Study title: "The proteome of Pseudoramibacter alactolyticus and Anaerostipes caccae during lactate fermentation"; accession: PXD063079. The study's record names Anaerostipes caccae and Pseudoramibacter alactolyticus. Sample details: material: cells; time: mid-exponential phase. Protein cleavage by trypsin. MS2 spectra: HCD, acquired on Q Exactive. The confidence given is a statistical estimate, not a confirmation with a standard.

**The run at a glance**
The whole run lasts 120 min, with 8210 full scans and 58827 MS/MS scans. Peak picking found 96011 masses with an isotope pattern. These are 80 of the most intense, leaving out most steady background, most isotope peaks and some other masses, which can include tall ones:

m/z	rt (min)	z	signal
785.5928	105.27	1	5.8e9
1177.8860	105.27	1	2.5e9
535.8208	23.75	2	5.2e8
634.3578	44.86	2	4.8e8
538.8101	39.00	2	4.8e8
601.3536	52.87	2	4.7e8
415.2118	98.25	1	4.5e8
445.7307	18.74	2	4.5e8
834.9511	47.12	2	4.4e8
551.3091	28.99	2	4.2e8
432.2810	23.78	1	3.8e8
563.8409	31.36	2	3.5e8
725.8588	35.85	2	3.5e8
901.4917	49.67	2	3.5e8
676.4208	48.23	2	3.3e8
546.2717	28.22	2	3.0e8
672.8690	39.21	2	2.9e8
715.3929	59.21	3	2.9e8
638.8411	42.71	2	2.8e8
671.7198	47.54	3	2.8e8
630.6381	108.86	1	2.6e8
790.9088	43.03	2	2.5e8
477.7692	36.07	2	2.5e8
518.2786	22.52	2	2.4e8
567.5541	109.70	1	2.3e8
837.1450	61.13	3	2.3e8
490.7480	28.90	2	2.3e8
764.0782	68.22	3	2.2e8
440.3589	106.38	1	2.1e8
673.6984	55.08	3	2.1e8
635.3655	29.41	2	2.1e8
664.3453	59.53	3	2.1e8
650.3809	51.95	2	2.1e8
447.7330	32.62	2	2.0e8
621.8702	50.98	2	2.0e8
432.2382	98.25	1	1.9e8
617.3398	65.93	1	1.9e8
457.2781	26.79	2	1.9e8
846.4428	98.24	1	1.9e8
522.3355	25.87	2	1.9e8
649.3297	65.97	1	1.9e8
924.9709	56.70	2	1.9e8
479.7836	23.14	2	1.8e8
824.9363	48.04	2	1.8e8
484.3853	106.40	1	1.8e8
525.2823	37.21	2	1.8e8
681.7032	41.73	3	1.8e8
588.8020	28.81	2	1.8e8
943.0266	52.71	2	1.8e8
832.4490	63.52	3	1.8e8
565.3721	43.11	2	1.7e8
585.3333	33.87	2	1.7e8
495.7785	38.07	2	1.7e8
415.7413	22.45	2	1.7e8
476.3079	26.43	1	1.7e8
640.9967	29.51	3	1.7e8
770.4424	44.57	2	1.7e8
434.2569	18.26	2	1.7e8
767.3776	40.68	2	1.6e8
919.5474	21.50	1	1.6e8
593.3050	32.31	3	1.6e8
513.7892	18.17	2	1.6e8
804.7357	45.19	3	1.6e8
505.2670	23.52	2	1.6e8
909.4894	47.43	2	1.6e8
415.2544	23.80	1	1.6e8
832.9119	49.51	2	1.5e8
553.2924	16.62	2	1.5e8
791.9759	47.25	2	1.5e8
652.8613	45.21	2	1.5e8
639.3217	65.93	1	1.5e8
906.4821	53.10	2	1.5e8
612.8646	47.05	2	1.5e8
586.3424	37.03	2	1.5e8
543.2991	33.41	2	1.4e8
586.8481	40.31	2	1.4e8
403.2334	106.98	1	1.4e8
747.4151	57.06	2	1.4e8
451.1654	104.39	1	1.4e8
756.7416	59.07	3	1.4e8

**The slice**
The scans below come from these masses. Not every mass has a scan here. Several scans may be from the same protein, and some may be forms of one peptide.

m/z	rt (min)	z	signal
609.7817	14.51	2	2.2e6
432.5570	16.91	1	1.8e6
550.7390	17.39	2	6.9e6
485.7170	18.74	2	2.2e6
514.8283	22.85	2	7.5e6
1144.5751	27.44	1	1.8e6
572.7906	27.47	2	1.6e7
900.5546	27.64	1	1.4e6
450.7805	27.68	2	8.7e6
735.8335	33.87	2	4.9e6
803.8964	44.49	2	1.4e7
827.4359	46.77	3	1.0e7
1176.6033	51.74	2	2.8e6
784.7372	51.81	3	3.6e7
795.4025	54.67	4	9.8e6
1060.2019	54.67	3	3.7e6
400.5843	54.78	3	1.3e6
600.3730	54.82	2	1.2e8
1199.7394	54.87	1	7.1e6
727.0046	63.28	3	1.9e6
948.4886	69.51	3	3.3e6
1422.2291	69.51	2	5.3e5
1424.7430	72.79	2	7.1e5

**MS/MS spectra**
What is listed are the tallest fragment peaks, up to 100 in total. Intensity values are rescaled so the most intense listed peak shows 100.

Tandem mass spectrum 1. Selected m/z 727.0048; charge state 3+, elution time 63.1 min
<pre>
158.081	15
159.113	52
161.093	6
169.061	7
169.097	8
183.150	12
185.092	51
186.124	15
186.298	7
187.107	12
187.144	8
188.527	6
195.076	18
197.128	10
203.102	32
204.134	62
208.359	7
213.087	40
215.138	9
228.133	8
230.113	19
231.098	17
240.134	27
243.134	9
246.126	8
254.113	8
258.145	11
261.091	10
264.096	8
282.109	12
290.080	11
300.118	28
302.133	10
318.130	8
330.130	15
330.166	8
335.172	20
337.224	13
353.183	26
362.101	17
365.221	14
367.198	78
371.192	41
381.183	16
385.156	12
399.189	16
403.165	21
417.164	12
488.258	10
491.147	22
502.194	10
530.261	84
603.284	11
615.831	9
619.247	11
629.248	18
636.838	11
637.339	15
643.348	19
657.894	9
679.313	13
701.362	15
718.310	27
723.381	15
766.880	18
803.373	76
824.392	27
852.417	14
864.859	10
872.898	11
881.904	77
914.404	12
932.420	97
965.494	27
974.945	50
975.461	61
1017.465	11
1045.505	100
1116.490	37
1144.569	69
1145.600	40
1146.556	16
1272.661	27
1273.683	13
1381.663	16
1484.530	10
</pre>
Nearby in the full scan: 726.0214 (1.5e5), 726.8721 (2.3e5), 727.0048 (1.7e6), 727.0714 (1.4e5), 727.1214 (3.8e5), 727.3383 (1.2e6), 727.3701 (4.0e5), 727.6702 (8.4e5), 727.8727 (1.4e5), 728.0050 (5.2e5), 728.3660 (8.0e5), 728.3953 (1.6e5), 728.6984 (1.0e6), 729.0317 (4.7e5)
Labelled peaks: y2 (204.134), y3 (367.198), y4 (530.261), y5 (643.348), y6 (803.373), y7 (932.420), y8 (1045.505), y9 (1144.569), y10 (1272.661), y10^2 (636.838), y11^2 (701.362), y12^2 (766.880), y13^2 (824.392), y14^2 (881.904), b2 (231.098), b3 (318.130), y2-H2O (186.124), y2-NH3 (187.107), y7-H2O (914.404), y14-H2O^2 (872.898), b2-H2O (213.087), b3-H2O (300.118), b4-H2O (399.189), b6-H2O (629.248), b10-H2O (1116.490), a2 (203.102), int. LE-CO (215.138), int. EK-H2O (240.134), int. LE (243.134), int. EK (258.145), int. ME (261.091), int. EC[Carbamidomethyl] (290.080), int. SVD (302.133), int. VDD (330.130), int. DDM (362.101), int. LEC[Carbamidomethyl]-H2O (385.156), int. LEC[Carbamidomethyl] (403.165), int. SVDD (417.164), int. MEKV (488.258), int. DDME (491.147), y10^2 iso1 (637.339)
Possible identities:
1. ETSVDDMEKVLEC[Carbamidomethyl]IYYGK | 99%

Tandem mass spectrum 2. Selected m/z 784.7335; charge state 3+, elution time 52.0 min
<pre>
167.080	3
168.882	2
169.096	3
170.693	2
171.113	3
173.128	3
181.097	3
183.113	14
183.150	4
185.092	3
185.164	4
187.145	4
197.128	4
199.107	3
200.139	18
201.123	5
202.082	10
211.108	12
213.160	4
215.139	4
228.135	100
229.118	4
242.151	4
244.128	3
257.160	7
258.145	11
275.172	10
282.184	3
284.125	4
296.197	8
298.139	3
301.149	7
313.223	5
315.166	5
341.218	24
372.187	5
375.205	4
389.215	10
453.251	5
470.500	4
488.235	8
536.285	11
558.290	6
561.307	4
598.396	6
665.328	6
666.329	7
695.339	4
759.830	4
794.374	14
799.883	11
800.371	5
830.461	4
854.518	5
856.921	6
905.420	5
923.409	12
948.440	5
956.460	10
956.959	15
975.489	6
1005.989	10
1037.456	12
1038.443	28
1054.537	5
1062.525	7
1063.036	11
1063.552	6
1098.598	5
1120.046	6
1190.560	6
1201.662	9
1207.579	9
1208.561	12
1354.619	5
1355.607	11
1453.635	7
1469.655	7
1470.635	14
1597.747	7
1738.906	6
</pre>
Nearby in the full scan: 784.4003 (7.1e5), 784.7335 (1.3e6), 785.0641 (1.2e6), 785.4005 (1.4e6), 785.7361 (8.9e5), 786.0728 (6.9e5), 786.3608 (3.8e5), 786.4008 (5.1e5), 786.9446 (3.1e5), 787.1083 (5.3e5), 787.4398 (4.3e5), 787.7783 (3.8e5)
Labelled peaks: y2 (275.172), y3 (389.215), y4 (536.285), y5 (665.328), y6 (794.374), y7 (923.409), y8 (1037.456), y10 (1207.579), y11 (1354.619), y12 (1469.655), y13 (1597.747), y16^2 (956.460), y17^2 (1005.989), y18^2 (1062.525), b2 (228.135), b3 (341.218), b11 (1201.662), y2-H2O (257.160), y2-NH3 (258.145), y3-NH3 (372.187), b2-NH3 (211.108), a2 (200.139), a3 (313.223), int. GI (171.113), int. IV-CO (185.164), int. SN (202.082), int. IV (213.160), int. KD (244.128), int. VSN (301.149), int. SNL (315.166), y5 iso1 (666.329), y16^2 iso1 (956.959), y18^2 iso1 (1063.036)
Possible identities:
1. LNIVSNLKDFGINEEEFNQK as its M+1 isotope | 45%
2. LNIVSNLKDFGIN[Deamidated]EEEFNQK | 40%
A deamidated peptide is hard to tell from a heavier isotope of the unmodified one.

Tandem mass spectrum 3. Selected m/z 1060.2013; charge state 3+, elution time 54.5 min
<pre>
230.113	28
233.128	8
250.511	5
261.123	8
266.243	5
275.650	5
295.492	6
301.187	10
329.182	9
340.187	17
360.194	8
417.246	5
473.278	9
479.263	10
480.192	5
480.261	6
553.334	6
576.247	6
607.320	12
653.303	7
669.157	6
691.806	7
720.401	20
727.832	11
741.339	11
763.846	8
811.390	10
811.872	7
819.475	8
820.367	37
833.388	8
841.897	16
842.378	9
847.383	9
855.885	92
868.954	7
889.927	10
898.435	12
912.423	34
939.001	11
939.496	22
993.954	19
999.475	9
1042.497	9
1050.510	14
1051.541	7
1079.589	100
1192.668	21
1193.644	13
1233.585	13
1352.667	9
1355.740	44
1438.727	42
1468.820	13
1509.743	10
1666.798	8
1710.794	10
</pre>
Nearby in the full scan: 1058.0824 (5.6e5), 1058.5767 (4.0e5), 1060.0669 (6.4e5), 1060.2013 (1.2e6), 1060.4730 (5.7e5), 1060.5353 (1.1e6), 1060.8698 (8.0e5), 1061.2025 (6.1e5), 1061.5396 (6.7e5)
Labelled peaks: y4 (479.263), y5 (607.320), y6 (720.401), y7 (819.475), y9 (1079.589), y10 (1192.668), y11 (1355.740), y12 (1468.820), b3 (230.113), b4 (329.182), b10 (999.475), b14^2 (727.832), b16^2 (820.367), b17 (1710.794), b17^2 (855.885), b18^2 (912.423), b19^2 (993.954), b20^2 (1050.510), b17-NH3^2 (847.383), a4 (301.187), int. PY-CO (233.128), int. PY (261.123), int. PYV (360.194), int. LPYV (473.278)
Possible identities:
1. TGAVFDTGHITHGC[Carbamidomethyl]ANAIYLPYVIQFNAK | 90%

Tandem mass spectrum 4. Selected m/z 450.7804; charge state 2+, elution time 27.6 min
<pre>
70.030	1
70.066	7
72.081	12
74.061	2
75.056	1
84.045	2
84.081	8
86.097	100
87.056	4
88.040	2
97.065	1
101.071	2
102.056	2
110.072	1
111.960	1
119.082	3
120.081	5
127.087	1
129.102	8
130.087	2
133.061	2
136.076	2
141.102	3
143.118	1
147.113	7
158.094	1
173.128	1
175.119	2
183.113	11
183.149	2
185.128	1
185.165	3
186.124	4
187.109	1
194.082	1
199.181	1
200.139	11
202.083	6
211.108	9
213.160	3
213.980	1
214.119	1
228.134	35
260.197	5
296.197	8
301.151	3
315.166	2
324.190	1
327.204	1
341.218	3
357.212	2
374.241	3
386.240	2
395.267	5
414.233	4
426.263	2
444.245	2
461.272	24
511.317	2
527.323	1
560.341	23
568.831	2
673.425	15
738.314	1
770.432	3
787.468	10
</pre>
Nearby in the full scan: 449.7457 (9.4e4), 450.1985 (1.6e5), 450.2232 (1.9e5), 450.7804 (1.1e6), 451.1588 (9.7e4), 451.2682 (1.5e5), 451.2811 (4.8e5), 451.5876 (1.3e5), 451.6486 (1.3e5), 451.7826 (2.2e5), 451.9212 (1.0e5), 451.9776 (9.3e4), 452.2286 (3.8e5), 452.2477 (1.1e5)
Labelled peaks: y1 (147.113), y2 (260.197), y3 (374.241), y4 (461.272), y5 (560.341), y6 (673.425), y7 (787.468), b2 (228.134), b3 (341.218), b5 (527.323), y1-H2O (129.102), y1-NH3 (130.087), y3-NH3 (357.212), y4-NH3 (444.245), b2-NH3 (211.108), b3-NH3 (324.190), a2 (200.139), int. IV-CO (185.165), int. VS (187.109), int. SN (202.083), int. IV (213.160), int. VSN (301.151), int. SNL (315.166), int. NIV (327.204), int. NIVS (414.233), immonium V (72.081), immonium K-NH3 (84.081), immonium L/I (86.097), immonium N (87.056)
Possible identities:
1. LNIVSNLK | 99%

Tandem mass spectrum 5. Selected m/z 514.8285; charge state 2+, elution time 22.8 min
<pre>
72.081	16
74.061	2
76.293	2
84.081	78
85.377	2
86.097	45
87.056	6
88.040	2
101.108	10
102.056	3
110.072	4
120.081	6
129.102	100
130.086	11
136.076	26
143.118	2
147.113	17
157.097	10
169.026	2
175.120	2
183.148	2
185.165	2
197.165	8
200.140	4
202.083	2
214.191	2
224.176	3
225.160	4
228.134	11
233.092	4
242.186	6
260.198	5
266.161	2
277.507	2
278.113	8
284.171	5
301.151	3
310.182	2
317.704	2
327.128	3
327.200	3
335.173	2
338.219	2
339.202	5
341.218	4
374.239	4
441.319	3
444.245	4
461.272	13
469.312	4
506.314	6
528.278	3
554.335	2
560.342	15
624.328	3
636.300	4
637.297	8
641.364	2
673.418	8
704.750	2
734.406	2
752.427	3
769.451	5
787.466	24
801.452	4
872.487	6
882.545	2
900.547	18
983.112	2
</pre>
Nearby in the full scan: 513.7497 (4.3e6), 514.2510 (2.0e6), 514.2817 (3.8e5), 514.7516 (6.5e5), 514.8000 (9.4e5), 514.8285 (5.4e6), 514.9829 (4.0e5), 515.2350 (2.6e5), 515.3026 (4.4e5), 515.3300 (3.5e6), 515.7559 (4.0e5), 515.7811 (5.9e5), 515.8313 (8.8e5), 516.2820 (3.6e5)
Relative to scan 4, this peptide measures about 128.10 Da heavier. Recurring here: that scan's y1, y2, y3, y4, y5, y6 and y7. Shifted by that mass: that scan's b3 to 469.312 (b4 here).
Labelled peaks: y1 (147.113), y2 (260.198), y3 (374.239), y4 (461.272), y5 (560.342), y6 (673.418), y7 (787.466), y8 (900.547), b2 (242.186), b4 (469.312), b7 (769.451), b8 (882.545), y1-H2O (129.102), y1-NH3 (130.086), y4-NH3 (444.245), b2-H2O (224.176), b2-NH3 (225.160), b3-H2O (338.219), b3-NH3 (339.202), b7-NH3 (752.427), a1 (101.108), a2 (214.191), a4 (441.319), prec-NH3^2 (506.314), int. VSN (301.151), int. NIV (327.200), int. LNI (341.218), immonium V (72.081), immonium K-NH3 (84.081), immonium L/I (86.097), immonium N (87.056)
Possible identities:
1. KLNIVSNLK | 99%

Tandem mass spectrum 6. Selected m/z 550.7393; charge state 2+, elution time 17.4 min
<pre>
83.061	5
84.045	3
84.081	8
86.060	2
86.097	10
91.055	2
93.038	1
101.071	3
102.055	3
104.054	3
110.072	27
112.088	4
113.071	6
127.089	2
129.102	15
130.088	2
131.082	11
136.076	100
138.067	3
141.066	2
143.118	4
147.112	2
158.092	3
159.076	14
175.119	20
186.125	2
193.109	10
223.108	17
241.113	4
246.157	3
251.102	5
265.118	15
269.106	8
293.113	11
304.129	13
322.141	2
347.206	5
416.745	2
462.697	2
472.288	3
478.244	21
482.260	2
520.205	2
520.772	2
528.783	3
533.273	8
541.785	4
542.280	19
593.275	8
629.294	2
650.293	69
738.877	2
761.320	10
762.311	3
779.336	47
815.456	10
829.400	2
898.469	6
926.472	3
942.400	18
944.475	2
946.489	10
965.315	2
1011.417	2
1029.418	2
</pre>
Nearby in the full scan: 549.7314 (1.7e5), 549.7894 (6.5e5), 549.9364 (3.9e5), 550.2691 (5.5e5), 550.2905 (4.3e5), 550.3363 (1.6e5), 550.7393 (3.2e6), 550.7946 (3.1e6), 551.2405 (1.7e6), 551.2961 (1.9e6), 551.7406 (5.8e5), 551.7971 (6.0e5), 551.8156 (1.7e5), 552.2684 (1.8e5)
Labelled peaks: y1 (175.119), y2 (246.157), y3 (347.206), y4 (478.244), y5 (593.275), y6 (650.293), y7 (779.336), y8 (942.400), b2 (159.076), b3 (322.141), y1-NH3 (158.092), y7-H2O (761.320), y7-NH3 (762.311), y8-H2O^2 (462.697), y9-H2O (1011.417), b2-H2O (141.066), b3-H2O (304.129), a2 (131.082), int. SY-CO (223.108), int. SY (251.102), int. YE-CO (265.118), int. YE (293.113), immonium E-H2O (84.045), immonium E (102.055), immonium M (104.054), immonium R-NH3 (112.088), immonium Y (136.076)
Possible identities:
1. ASYEGDMTAR | 99%

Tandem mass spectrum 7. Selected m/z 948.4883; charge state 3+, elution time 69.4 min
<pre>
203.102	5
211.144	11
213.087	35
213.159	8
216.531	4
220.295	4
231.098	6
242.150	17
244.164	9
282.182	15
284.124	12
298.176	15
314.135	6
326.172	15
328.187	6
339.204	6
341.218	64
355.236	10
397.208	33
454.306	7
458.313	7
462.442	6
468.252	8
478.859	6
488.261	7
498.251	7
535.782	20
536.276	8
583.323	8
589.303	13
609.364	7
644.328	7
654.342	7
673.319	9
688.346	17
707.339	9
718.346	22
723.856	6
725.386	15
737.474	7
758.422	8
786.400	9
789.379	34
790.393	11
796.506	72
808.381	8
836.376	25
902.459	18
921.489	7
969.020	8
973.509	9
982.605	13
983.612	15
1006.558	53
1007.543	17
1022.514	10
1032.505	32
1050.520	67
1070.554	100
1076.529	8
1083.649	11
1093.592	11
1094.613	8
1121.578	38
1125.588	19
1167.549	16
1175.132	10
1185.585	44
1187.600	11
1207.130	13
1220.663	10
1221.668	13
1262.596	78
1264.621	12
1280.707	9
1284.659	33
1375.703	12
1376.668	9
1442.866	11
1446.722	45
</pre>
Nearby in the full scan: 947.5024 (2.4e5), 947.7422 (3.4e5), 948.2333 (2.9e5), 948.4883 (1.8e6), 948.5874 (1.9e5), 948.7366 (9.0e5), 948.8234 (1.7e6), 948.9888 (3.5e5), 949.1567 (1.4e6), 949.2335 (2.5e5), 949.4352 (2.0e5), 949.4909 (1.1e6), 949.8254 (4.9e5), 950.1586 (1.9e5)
Labelled peaks: y2 (244.164), y3 (341.218), y4 (488.261), y5 (589.303), y6 (718.346), y7 (789.379), y8 (902.459), y9 (973.509), y10 (1070.554), y10^2 (535.782), y11 (1185.585), y12 (1284.659), b6 (707.339), b7 (836.376), b9 (1050.520), b11 (1262.596), b12 (1375.703), b13 (1446.722), y6-CH4SO (654.342), y7-CH4SO (725.386), y10-CH4SO (1006.558), y11-CH4SO (1121.578), y11-H2O (1167.549), b9-H2O (1032.505), int. ET-CO (203.102), int. PL (211.144), int. PD (213.087), int. IV (213.159), int. ET (231.098), int. PLA (282.182), int. DPA (284.124), int. TPD (314.135), int. PDI (326.172), int. IVD (328.187), int. PLAD (397.208), int. PDIAIV (609.364), int. PLADFE (673.319)
Possible identities:
1. YPLADFEITPDIAIVDPALAETM[Oxidation]PPK | 99%

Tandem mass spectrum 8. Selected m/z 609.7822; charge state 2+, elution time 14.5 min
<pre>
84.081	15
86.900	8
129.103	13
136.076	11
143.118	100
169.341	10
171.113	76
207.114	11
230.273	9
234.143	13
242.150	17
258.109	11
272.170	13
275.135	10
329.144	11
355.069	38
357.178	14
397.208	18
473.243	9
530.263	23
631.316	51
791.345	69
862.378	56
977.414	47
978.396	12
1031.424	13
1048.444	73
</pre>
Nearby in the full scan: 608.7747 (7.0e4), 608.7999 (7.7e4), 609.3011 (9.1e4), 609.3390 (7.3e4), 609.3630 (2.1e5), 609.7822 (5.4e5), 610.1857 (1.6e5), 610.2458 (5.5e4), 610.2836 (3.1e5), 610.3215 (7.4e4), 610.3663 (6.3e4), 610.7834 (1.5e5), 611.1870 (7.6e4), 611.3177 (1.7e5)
Labelled peaks: y2 (272.170), y4 (473.243), y5 (530.263), y6 (631.316), y7 (791.345), y8 (862.378), y9 (977.414), y10 (1048.444), b2 (171.113), b3 (242.150), b4 (357.178), y10-NH3 (1031.424), a2 (143.118), int. ADA (258.109)
Possible identities:
1. AVADAC[Carbamidomethyl]TGSNPR | 99%

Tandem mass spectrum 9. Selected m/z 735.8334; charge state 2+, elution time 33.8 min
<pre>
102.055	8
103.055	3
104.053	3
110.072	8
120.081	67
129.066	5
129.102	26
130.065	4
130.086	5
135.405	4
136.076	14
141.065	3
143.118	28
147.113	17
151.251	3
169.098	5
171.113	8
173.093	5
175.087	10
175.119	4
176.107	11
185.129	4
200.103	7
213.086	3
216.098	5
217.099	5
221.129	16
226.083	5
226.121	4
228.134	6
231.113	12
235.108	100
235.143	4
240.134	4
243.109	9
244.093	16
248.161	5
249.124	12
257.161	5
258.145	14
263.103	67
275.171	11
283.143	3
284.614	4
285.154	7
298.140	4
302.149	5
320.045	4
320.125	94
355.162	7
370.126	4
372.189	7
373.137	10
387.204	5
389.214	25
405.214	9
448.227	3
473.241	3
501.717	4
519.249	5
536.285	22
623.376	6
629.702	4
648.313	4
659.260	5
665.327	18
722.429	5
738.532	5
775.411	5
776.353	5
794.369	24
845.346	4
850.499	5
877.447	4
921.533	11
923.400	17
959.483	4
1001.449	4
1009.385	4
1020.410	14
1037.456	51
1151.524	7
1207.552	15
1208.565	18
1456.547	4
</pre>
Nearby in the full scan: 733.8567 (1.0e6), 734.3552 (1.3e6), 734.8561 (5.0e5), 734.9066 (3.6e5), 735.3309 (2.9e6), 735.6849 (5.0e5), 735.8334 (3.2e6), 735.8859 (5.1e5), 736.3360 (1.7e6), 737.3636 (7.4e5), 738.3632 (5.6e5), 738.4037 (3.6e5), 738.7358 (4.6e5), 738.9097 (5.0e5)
Labelled peaks: y1 (147.113), y2 (275.171), y3 (389.214), y4 (536.285), y5 (665.327), y6 (794.369), y8 (1037.456), y10 (1207.552), b2 (263.103), b3 (320.125), y1-H2O (129.102), y1-NH3 (130.086), y2-H2O (257.161), y2-NH3 (258.145), y3-NH3 (372.189), y6-H2O (776.353), a2 (235.108), int. GI-CO (143.118), int. GI (171.113), int. NE-CO (216.098), int. NE-H2O (226.083), int. IN (228.134), int. NQ (243.109), int. NE (244.093), int. GIN (285.154), int. NEE (373.137), immonium E (102.055), immonium F (120.081), y10 iso1 (1208.565)
Possible identities:
1. DFGINEEEFNQK as its M+1 isotope | 99%

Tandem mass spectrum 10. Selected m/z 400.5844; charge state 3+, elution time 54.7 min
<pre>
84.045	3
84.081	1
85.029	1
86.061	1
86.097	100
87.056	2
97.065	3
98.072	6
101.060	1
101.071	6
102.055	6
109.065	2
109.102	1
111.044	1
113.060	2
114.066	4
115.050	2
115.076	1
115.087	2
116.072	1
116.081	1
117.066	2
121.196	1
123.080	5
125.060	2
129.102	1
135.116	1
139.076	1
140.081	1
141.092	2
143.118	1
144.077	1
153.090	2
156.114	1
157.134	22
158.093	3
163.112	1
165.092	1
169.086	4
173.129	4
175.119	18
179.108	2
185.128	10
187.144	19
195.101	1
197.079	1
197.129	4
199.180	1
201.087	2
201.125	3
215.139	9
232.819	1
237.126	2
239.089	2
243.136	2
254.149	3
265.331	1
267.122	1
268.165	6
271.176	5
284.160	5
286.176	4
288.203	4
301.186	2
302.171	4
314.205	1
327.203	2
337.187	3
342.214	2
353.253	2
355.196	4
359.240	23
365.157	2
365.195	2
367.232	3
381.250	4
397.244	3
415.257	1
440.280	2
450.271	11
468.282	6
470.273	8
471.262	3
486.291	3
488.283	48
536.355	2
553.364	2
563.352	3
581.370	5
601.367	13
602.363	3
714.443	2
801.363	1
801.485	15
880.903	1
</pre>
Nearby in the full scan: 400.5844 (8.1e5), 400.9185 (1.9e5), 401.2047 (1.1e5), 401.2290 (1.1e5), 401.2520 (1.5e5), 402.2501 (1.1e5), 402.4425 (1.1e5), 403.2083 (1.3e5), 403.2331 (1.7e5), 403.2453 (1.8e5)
Labelled peaks: y1 (175.119), y2 (288.203), y3 (359.240), y4 (488.283), y5 (601.367), y5^2 (301.186), y7 (801.485), b2 (185.128), b3 (286.176), b5 (486.291), y1-NH3 (158.093), y2-NH3 (271.176), y3-NH3 (342.214), y4-H2O (470.273), b3-H2O (268.165), b4-H2O (381.250), b5-H2O (468.282), b6-H2O (581.370), a2 (157.134), int. LS-CO (173.129), int. LT-CO (187.144), int. LT-H2O (197.129), int. EA (201.087), int. LS (201.125), int. LT (215.139), int. IE (243.136), int. TLS-H2O (284.160), int. TLS (302.171), int. LSL (314.205), int. LTLS (415.257), immonium E-H2O (84.045), immonium L/I (86.097), immonium E (102.055)
Possible identities:
1. ALTLSLIEAIR | 99%

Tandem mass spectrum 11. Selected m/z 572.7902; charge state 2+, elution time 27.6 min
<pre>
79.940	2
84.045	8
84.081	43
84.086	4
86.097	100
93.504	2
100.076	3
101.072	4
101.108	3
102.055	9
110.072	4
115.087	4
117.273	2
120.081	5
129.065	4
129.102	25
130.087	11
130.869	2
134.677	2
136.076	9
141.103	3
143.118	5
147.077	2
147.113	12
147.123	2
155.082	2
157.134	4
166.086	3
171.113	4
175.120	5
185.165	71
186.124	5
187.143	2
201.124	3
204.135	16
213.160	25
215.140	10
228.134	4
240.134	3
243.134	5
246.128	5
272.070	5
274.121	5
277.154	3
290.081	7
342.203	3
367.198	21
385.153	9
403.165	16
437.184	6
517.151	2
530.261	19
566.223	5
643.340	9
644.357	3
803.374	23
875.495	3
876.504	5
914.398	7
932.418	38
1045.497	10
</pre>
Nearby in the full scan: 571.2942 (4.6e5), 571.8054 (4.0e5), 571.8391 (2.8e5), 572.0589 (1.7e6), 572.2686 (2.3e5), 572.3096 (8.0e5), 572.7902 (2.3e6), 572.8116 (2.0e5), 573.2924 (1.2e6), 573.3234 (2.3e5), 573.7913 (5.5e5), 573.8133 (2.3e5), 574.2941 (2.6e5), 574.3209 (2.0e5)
Compared with scan 1, this peptide measures about 1034.43 Da lighter. Recurring here: scan 1's y2, y3, y4, y5, y6, y7 and y8.
Labelled peaks: y1 (147.113), y2 (204.135), y3 (367.198), y4 (530.261), y5 (643.340), y6 (803.374), y7 (932.418), y8 (1045.497), b2 (213.160), b3 (342.203), y1-H2O (129.102), y1-NH3 (130.087), y2-H2O (186.124), a2 (185.165), int. LE-CO (215.140), int. LE (243.134), int. C[Carbamidomethyl]I-CO (246.128), int. EC[Carbamidomethyl]-H2O (272.070), int. C[Carbamidomethyl]I (274.121), int. IY (277.154), int. EC[Carbamidomethyl] (290.081), int. LEC[Carbamidomethyl]-H2O (385.153), int. LEC[Carbamidomethyl] (403.165), int. C[Carbamidomethyl]IY (437.184), immonium E-H2O (84.045), immonium K-NH3 (84.081), immonium L/I (86.097), immonium K (101.108), immonium E (102.055), immonium Y (136.076)
Possible identities:
1. VLEC[Carbamidomethyl]IYYGK | 99%

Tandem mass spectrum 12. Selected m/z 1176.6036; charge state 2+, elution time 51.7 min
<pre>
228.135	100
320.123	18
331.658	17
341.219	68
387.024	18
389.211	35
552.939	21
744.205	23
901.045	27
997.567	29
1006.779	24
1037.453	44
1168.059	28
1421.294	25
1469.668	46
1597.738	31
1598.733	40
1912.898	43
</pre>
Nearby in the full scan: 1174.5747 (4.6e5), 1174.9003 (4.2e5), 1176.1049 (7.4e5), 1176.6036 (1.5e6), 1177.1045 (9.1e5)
Labelled peaks: y3 (389.211), y8 (1037.453), y12 (1469.668), y13 (1597.738), b2 (228.135), b3 (341.219), b9 (997.567), int. DFG (320.123), y13 iso1 (1598.733)
Possible identities:
1. LNIVSNLKDFGINEEEFNQK as its M+1 isotope | 90%

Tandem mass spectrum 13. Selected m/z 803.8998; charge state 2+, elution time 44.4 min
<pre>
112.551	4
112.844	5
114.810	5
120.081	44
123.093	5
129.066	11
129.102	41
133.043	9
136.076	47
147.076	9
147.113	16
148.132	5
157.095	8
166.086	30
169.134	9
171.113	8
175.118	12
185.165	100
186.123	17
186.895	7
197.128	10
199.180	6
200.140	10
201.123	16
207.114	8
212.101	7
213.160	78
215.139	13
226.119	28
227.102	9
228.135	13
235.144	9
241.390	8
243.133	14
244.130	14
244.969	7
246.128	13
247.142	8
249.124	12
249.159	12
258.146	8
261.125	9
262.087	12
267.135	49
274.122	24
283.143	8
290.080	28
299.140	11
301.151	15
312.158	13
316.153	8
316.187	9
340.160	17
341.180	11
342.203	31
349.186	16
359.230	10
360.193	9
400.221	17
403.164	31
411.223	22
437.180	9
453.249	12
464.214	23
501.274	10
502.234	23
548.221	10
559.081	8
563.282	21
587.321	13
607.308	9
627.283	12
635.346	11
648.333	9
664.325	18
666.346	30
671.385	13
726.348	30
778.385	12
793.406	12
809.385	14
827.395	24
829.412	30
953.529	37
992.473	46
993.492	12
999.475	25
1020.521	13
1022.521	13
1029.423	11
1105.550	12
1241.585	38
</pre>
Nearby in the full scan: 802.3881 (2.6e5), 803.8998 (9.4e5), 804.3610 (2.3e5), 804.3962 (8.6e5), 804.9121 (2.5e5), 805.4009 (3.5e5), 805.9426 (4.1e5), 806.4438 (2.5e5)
Compared with scan 11, this peptide measures about 462.22 Da heavier. Recurring here: that scan's b2 and b3. Moved by the same mass: that scan's y2 to 666.346 (y6 here), y3 to 829.412 (y7 here), y4 to 992.473 (y8 here), y5 to 1105.550 (y9 here).
Labelled peaks: y1 (166.086), y2 (267.135), y6 (666.346), y7 (829.412), y8 (992.473), y9 (1105.550), b2 (213.160), b3 (342.203), b4 (502.234), b6 (778.385), b10 (1241.585), y2-H2O (249.124), y6-H2O (648.333), a2 (185.165), int. GKD (301.151), int. DVT (316.153), int. YGK (349.186), int. GKDV (400.221), int. LEC[Carbamidomethyl] (403.164), int. YGKD (464.214), immonium F (120.081), immonium C(cam) (133.043), immonium Y (136.076)
Possible identities:
1. VLEC[Carbamidomethyl]IYYGKDVTF | 99%

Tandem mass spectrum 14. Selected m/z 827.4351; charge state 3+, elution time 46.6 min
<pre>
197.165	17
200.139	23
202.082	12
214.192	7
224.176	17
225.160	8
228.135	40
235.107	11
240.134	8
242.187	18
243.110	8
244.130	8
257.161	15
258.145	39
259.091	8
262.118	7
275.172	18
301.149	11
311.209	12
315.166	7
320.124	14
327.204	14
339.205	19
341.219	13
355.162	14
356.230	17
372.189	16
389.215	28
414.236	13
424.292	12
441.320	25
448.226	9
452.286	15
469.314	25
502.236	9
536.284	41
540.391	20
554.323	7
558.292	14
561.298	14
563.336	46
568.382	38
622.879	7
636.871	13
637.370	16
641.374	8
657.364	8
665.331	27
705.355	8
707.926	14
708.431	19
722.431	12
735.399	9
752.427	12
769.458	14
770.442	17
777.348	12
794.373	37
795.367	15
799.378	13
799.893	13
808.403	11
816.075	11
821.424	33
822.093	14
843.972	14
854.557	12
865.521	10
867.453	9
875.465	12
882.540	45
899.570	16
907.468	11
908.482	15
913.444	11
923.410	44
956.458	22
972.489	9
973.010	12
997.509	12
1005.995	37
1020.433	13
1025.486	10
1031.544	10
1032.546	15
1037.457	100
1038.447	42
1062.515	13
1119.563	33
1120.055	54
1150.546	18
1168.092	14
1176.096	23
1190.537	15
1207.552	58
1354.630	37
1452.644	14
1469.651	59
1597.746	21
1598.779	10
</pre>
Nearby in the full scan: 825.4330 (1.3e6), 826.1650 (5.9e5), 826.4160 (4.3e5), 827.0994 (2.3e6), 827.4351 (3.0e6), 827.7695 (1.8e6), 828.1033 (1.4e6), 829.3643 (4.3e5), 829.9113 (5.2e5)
Labelled peaks: y2 (275.172), y3 (389.215), y4 (536.284), y5 (665.331), y6 (794.373), y7 (923.410), y8 (1037.457), y9 (1150.546), y10 (1207.552), y11 (1354.630), y12 (1469.651), y13 (1597.746), y13^2 (799.378), y16^2 (956.458), y17^2 (1005.995), y19^2 (1119.563), y20^2 (1176.096), b2 (242.187), b3 (356.230), b4 (469.314), b5 (568.382), b7 (769.458), b8 (882.540), b10^2 (563.336), b11^2 (636.871), y2-H2O (257.161), y2-NH3 (258.145), y3-NH3 (372.189), y6-NH3 (777.348), y8-NH3 (1020.433), y10-NH3 (1190.537), y12-NH3 (1452.644), b2-H2O (224.176), b2-NH3 (225.160), b3-NH3 (339.205), b4-NH3 (452.286), b7-NH3 (752.427), b8-NH3 (865.521), a2 (214.192), a4 (441.320), a5 (540.391), prec-NH3^3 (821.424), int. LN-CO (200.139), int. SN (202.082), int. LN (228.135), int. NQ (243.110), int. KD (244.130), int. EE (259.091), int. FN (262.118), int. VSN (301.149), int. SNL (315.166), int. DFG (320.124), int. NIV (327.204), int. LNI (341.219), int. NIVS (414.236), b11^2 iso1 (637.370), y19^2 iso1 (1120.055)
Possible identities:
1. KLNIVSNLKDFGINEEEFNQK as its M+1 isotope | 99%

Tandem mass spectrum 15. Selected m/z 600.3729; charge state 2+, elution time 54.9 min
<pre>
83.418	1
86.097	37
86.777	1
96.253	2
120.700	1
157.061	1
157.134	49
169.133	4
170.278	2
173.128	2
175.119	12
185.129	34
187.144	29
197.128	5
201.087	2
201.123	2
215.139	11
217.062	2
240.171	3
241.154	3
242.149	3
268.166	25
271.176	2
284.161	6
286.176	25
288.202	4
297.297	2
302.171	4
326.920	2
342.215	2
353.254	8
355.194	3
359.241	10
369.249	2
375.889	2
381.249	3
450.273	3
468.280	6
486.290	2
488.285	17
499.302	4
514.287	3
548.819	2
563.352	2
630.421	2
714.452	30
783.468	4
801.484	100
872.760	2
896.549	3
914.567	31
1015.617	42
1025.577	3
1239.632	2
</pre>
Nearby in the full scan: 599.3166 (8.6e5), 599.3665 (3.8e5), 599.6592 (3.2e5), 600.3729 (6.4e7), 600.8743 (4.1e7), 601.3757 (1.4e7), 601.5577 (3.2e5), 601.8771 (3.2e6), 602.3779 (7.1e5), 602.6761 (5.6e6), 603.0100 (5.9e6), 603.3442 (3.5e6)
Same neutral mass as scan 10, in a different charge state and at about the same time. Recurring here: that scan's b2, b3, b5, y1, y2, y3, y4 and y7.
Labelled peaks: y1 (175.119), y2 (288.202), y3 (359.241), y4 (488.285), y6 (714.452), y7 (801.484), y8 (914.567), y9 (1015.617), b2 (185.129), b3 (286.176), b5 (486.290), y2-NH3 (271.176), y3-NH3 (342.215), y7-H2O (783.468), y8-H2O (896.549), y9-H2O^2 (499.302), b3-H2O (268.166), b4-H2O (381.249), b5-H2O (468.280), a2 (157.134), int. LS-CO (173.128), int. LT-CO (187.144), int. LT-H2O (197.128), int. EA (201.087), int. LS (201.123), int. LT (215.139), int. TLS-H2O (284.161), int. TLS (302.171), immonium L/I (86.097)
Possible identities:
1. ALTLSLIEAIR | 99%

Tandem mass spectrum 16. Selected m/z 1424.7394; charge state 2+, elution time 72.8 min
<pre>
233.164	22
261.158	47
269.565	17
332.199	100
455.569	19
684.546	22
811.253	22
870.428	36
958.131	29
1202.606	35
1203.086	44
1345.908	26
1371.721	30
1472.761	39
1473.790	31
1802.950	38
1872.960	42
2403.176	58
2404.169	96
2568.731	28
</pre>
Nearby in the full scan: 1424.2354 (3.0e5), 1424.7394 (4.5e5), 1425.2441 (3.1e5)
Labelled peaks: y8 (870.428), y13 (1371.721), y14 (1472.761), y18 (1872.960), y24 (2403.176), b2 (261.158), b3 (332.199), a2 (233.164), y24 iso1 (2404.169)
Possible identities:
1. FLAIPSTSGTATEVTAFAVITDYSSGIK as its M+1 isotope | 90%

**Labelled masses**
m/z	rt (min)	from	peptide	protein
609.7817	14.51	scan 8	AVADAC[Carbamidomethyl]TGSNPR	adh
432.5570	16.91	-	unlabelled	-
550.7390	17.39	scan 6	ASYEGDMTAR	adh
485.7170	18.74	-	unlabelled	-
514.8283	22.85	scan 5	KLNIVSNLK	adh
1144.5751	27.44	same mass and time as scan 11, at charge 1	VLEC[Carbamidomethyl]IYYGK	adh
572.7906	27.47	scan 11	VLEC[Carbamidomethyl]IYYGK	adh
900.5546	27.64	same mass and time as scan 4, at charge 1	LNIVSNLK	adh
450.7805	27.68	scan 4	LNIVSNLK	adh
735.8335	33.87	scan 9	DFGINEEEFNQK as its M+1 isotope	adh
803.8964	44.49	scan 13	VLEC[Carbamidomethyl]IYYGKDVTF	adh
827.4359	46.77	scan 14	KLNIVSNLKDFGINEEEFNQK as its M+1 isotope	adh
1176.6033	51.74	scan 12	LNIVSNLKDFGINEEEFNQK as its M+1 isotope	adh
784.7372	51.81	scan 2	LNIVSNLKDFGINEEEFNQK as its M+1 isotope (uncertain)	adh
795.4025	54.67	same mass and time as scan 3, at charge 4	TGAVFDTGHITHGC[Carbamidomethyl]ANAIYLPYVIQFNAK	adh
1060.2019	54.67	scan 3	TGAVFDTGHITHGC[Carbamidomethyl]ANAIYLPYVIQFNAK	adh
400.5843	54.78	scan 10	ALTLSLIEAIR	adh
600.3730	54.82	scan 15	ALTLSLIEAIR	adh
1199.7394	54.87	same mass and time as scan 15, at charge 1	ALTLSLIEAIR	adh
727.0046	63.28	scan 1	ETSVDDMEKVLEC[Carbamidomethyl]IYYGK	adh
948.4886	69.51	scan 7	YPLADFEITPDIAIVDPALAETM[Oxidation]PPK	adh
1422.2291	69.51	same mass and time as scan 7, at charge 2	YPLADFEITPDIAIVDPALAETM[Oxidation]PPK	adh
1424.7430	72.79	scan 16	FLAIPSTSGTATEVTAFAVITDYSSGIK as its M+1 isotope	adh

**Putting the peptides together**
- Scans 1, 2, 3, 4, 5, 6, 7, 8, 9, 10, 11, 12, 13, 14, 15 and 16: 14 peptides of NADPH-dependent butanol dehydrogenase (adh, B0ME48, Anaerostipes caccae). These scans cover residues 131-184, 227-236, 265-293, 315-325, 330-350 and 358-391 of its 391 residues.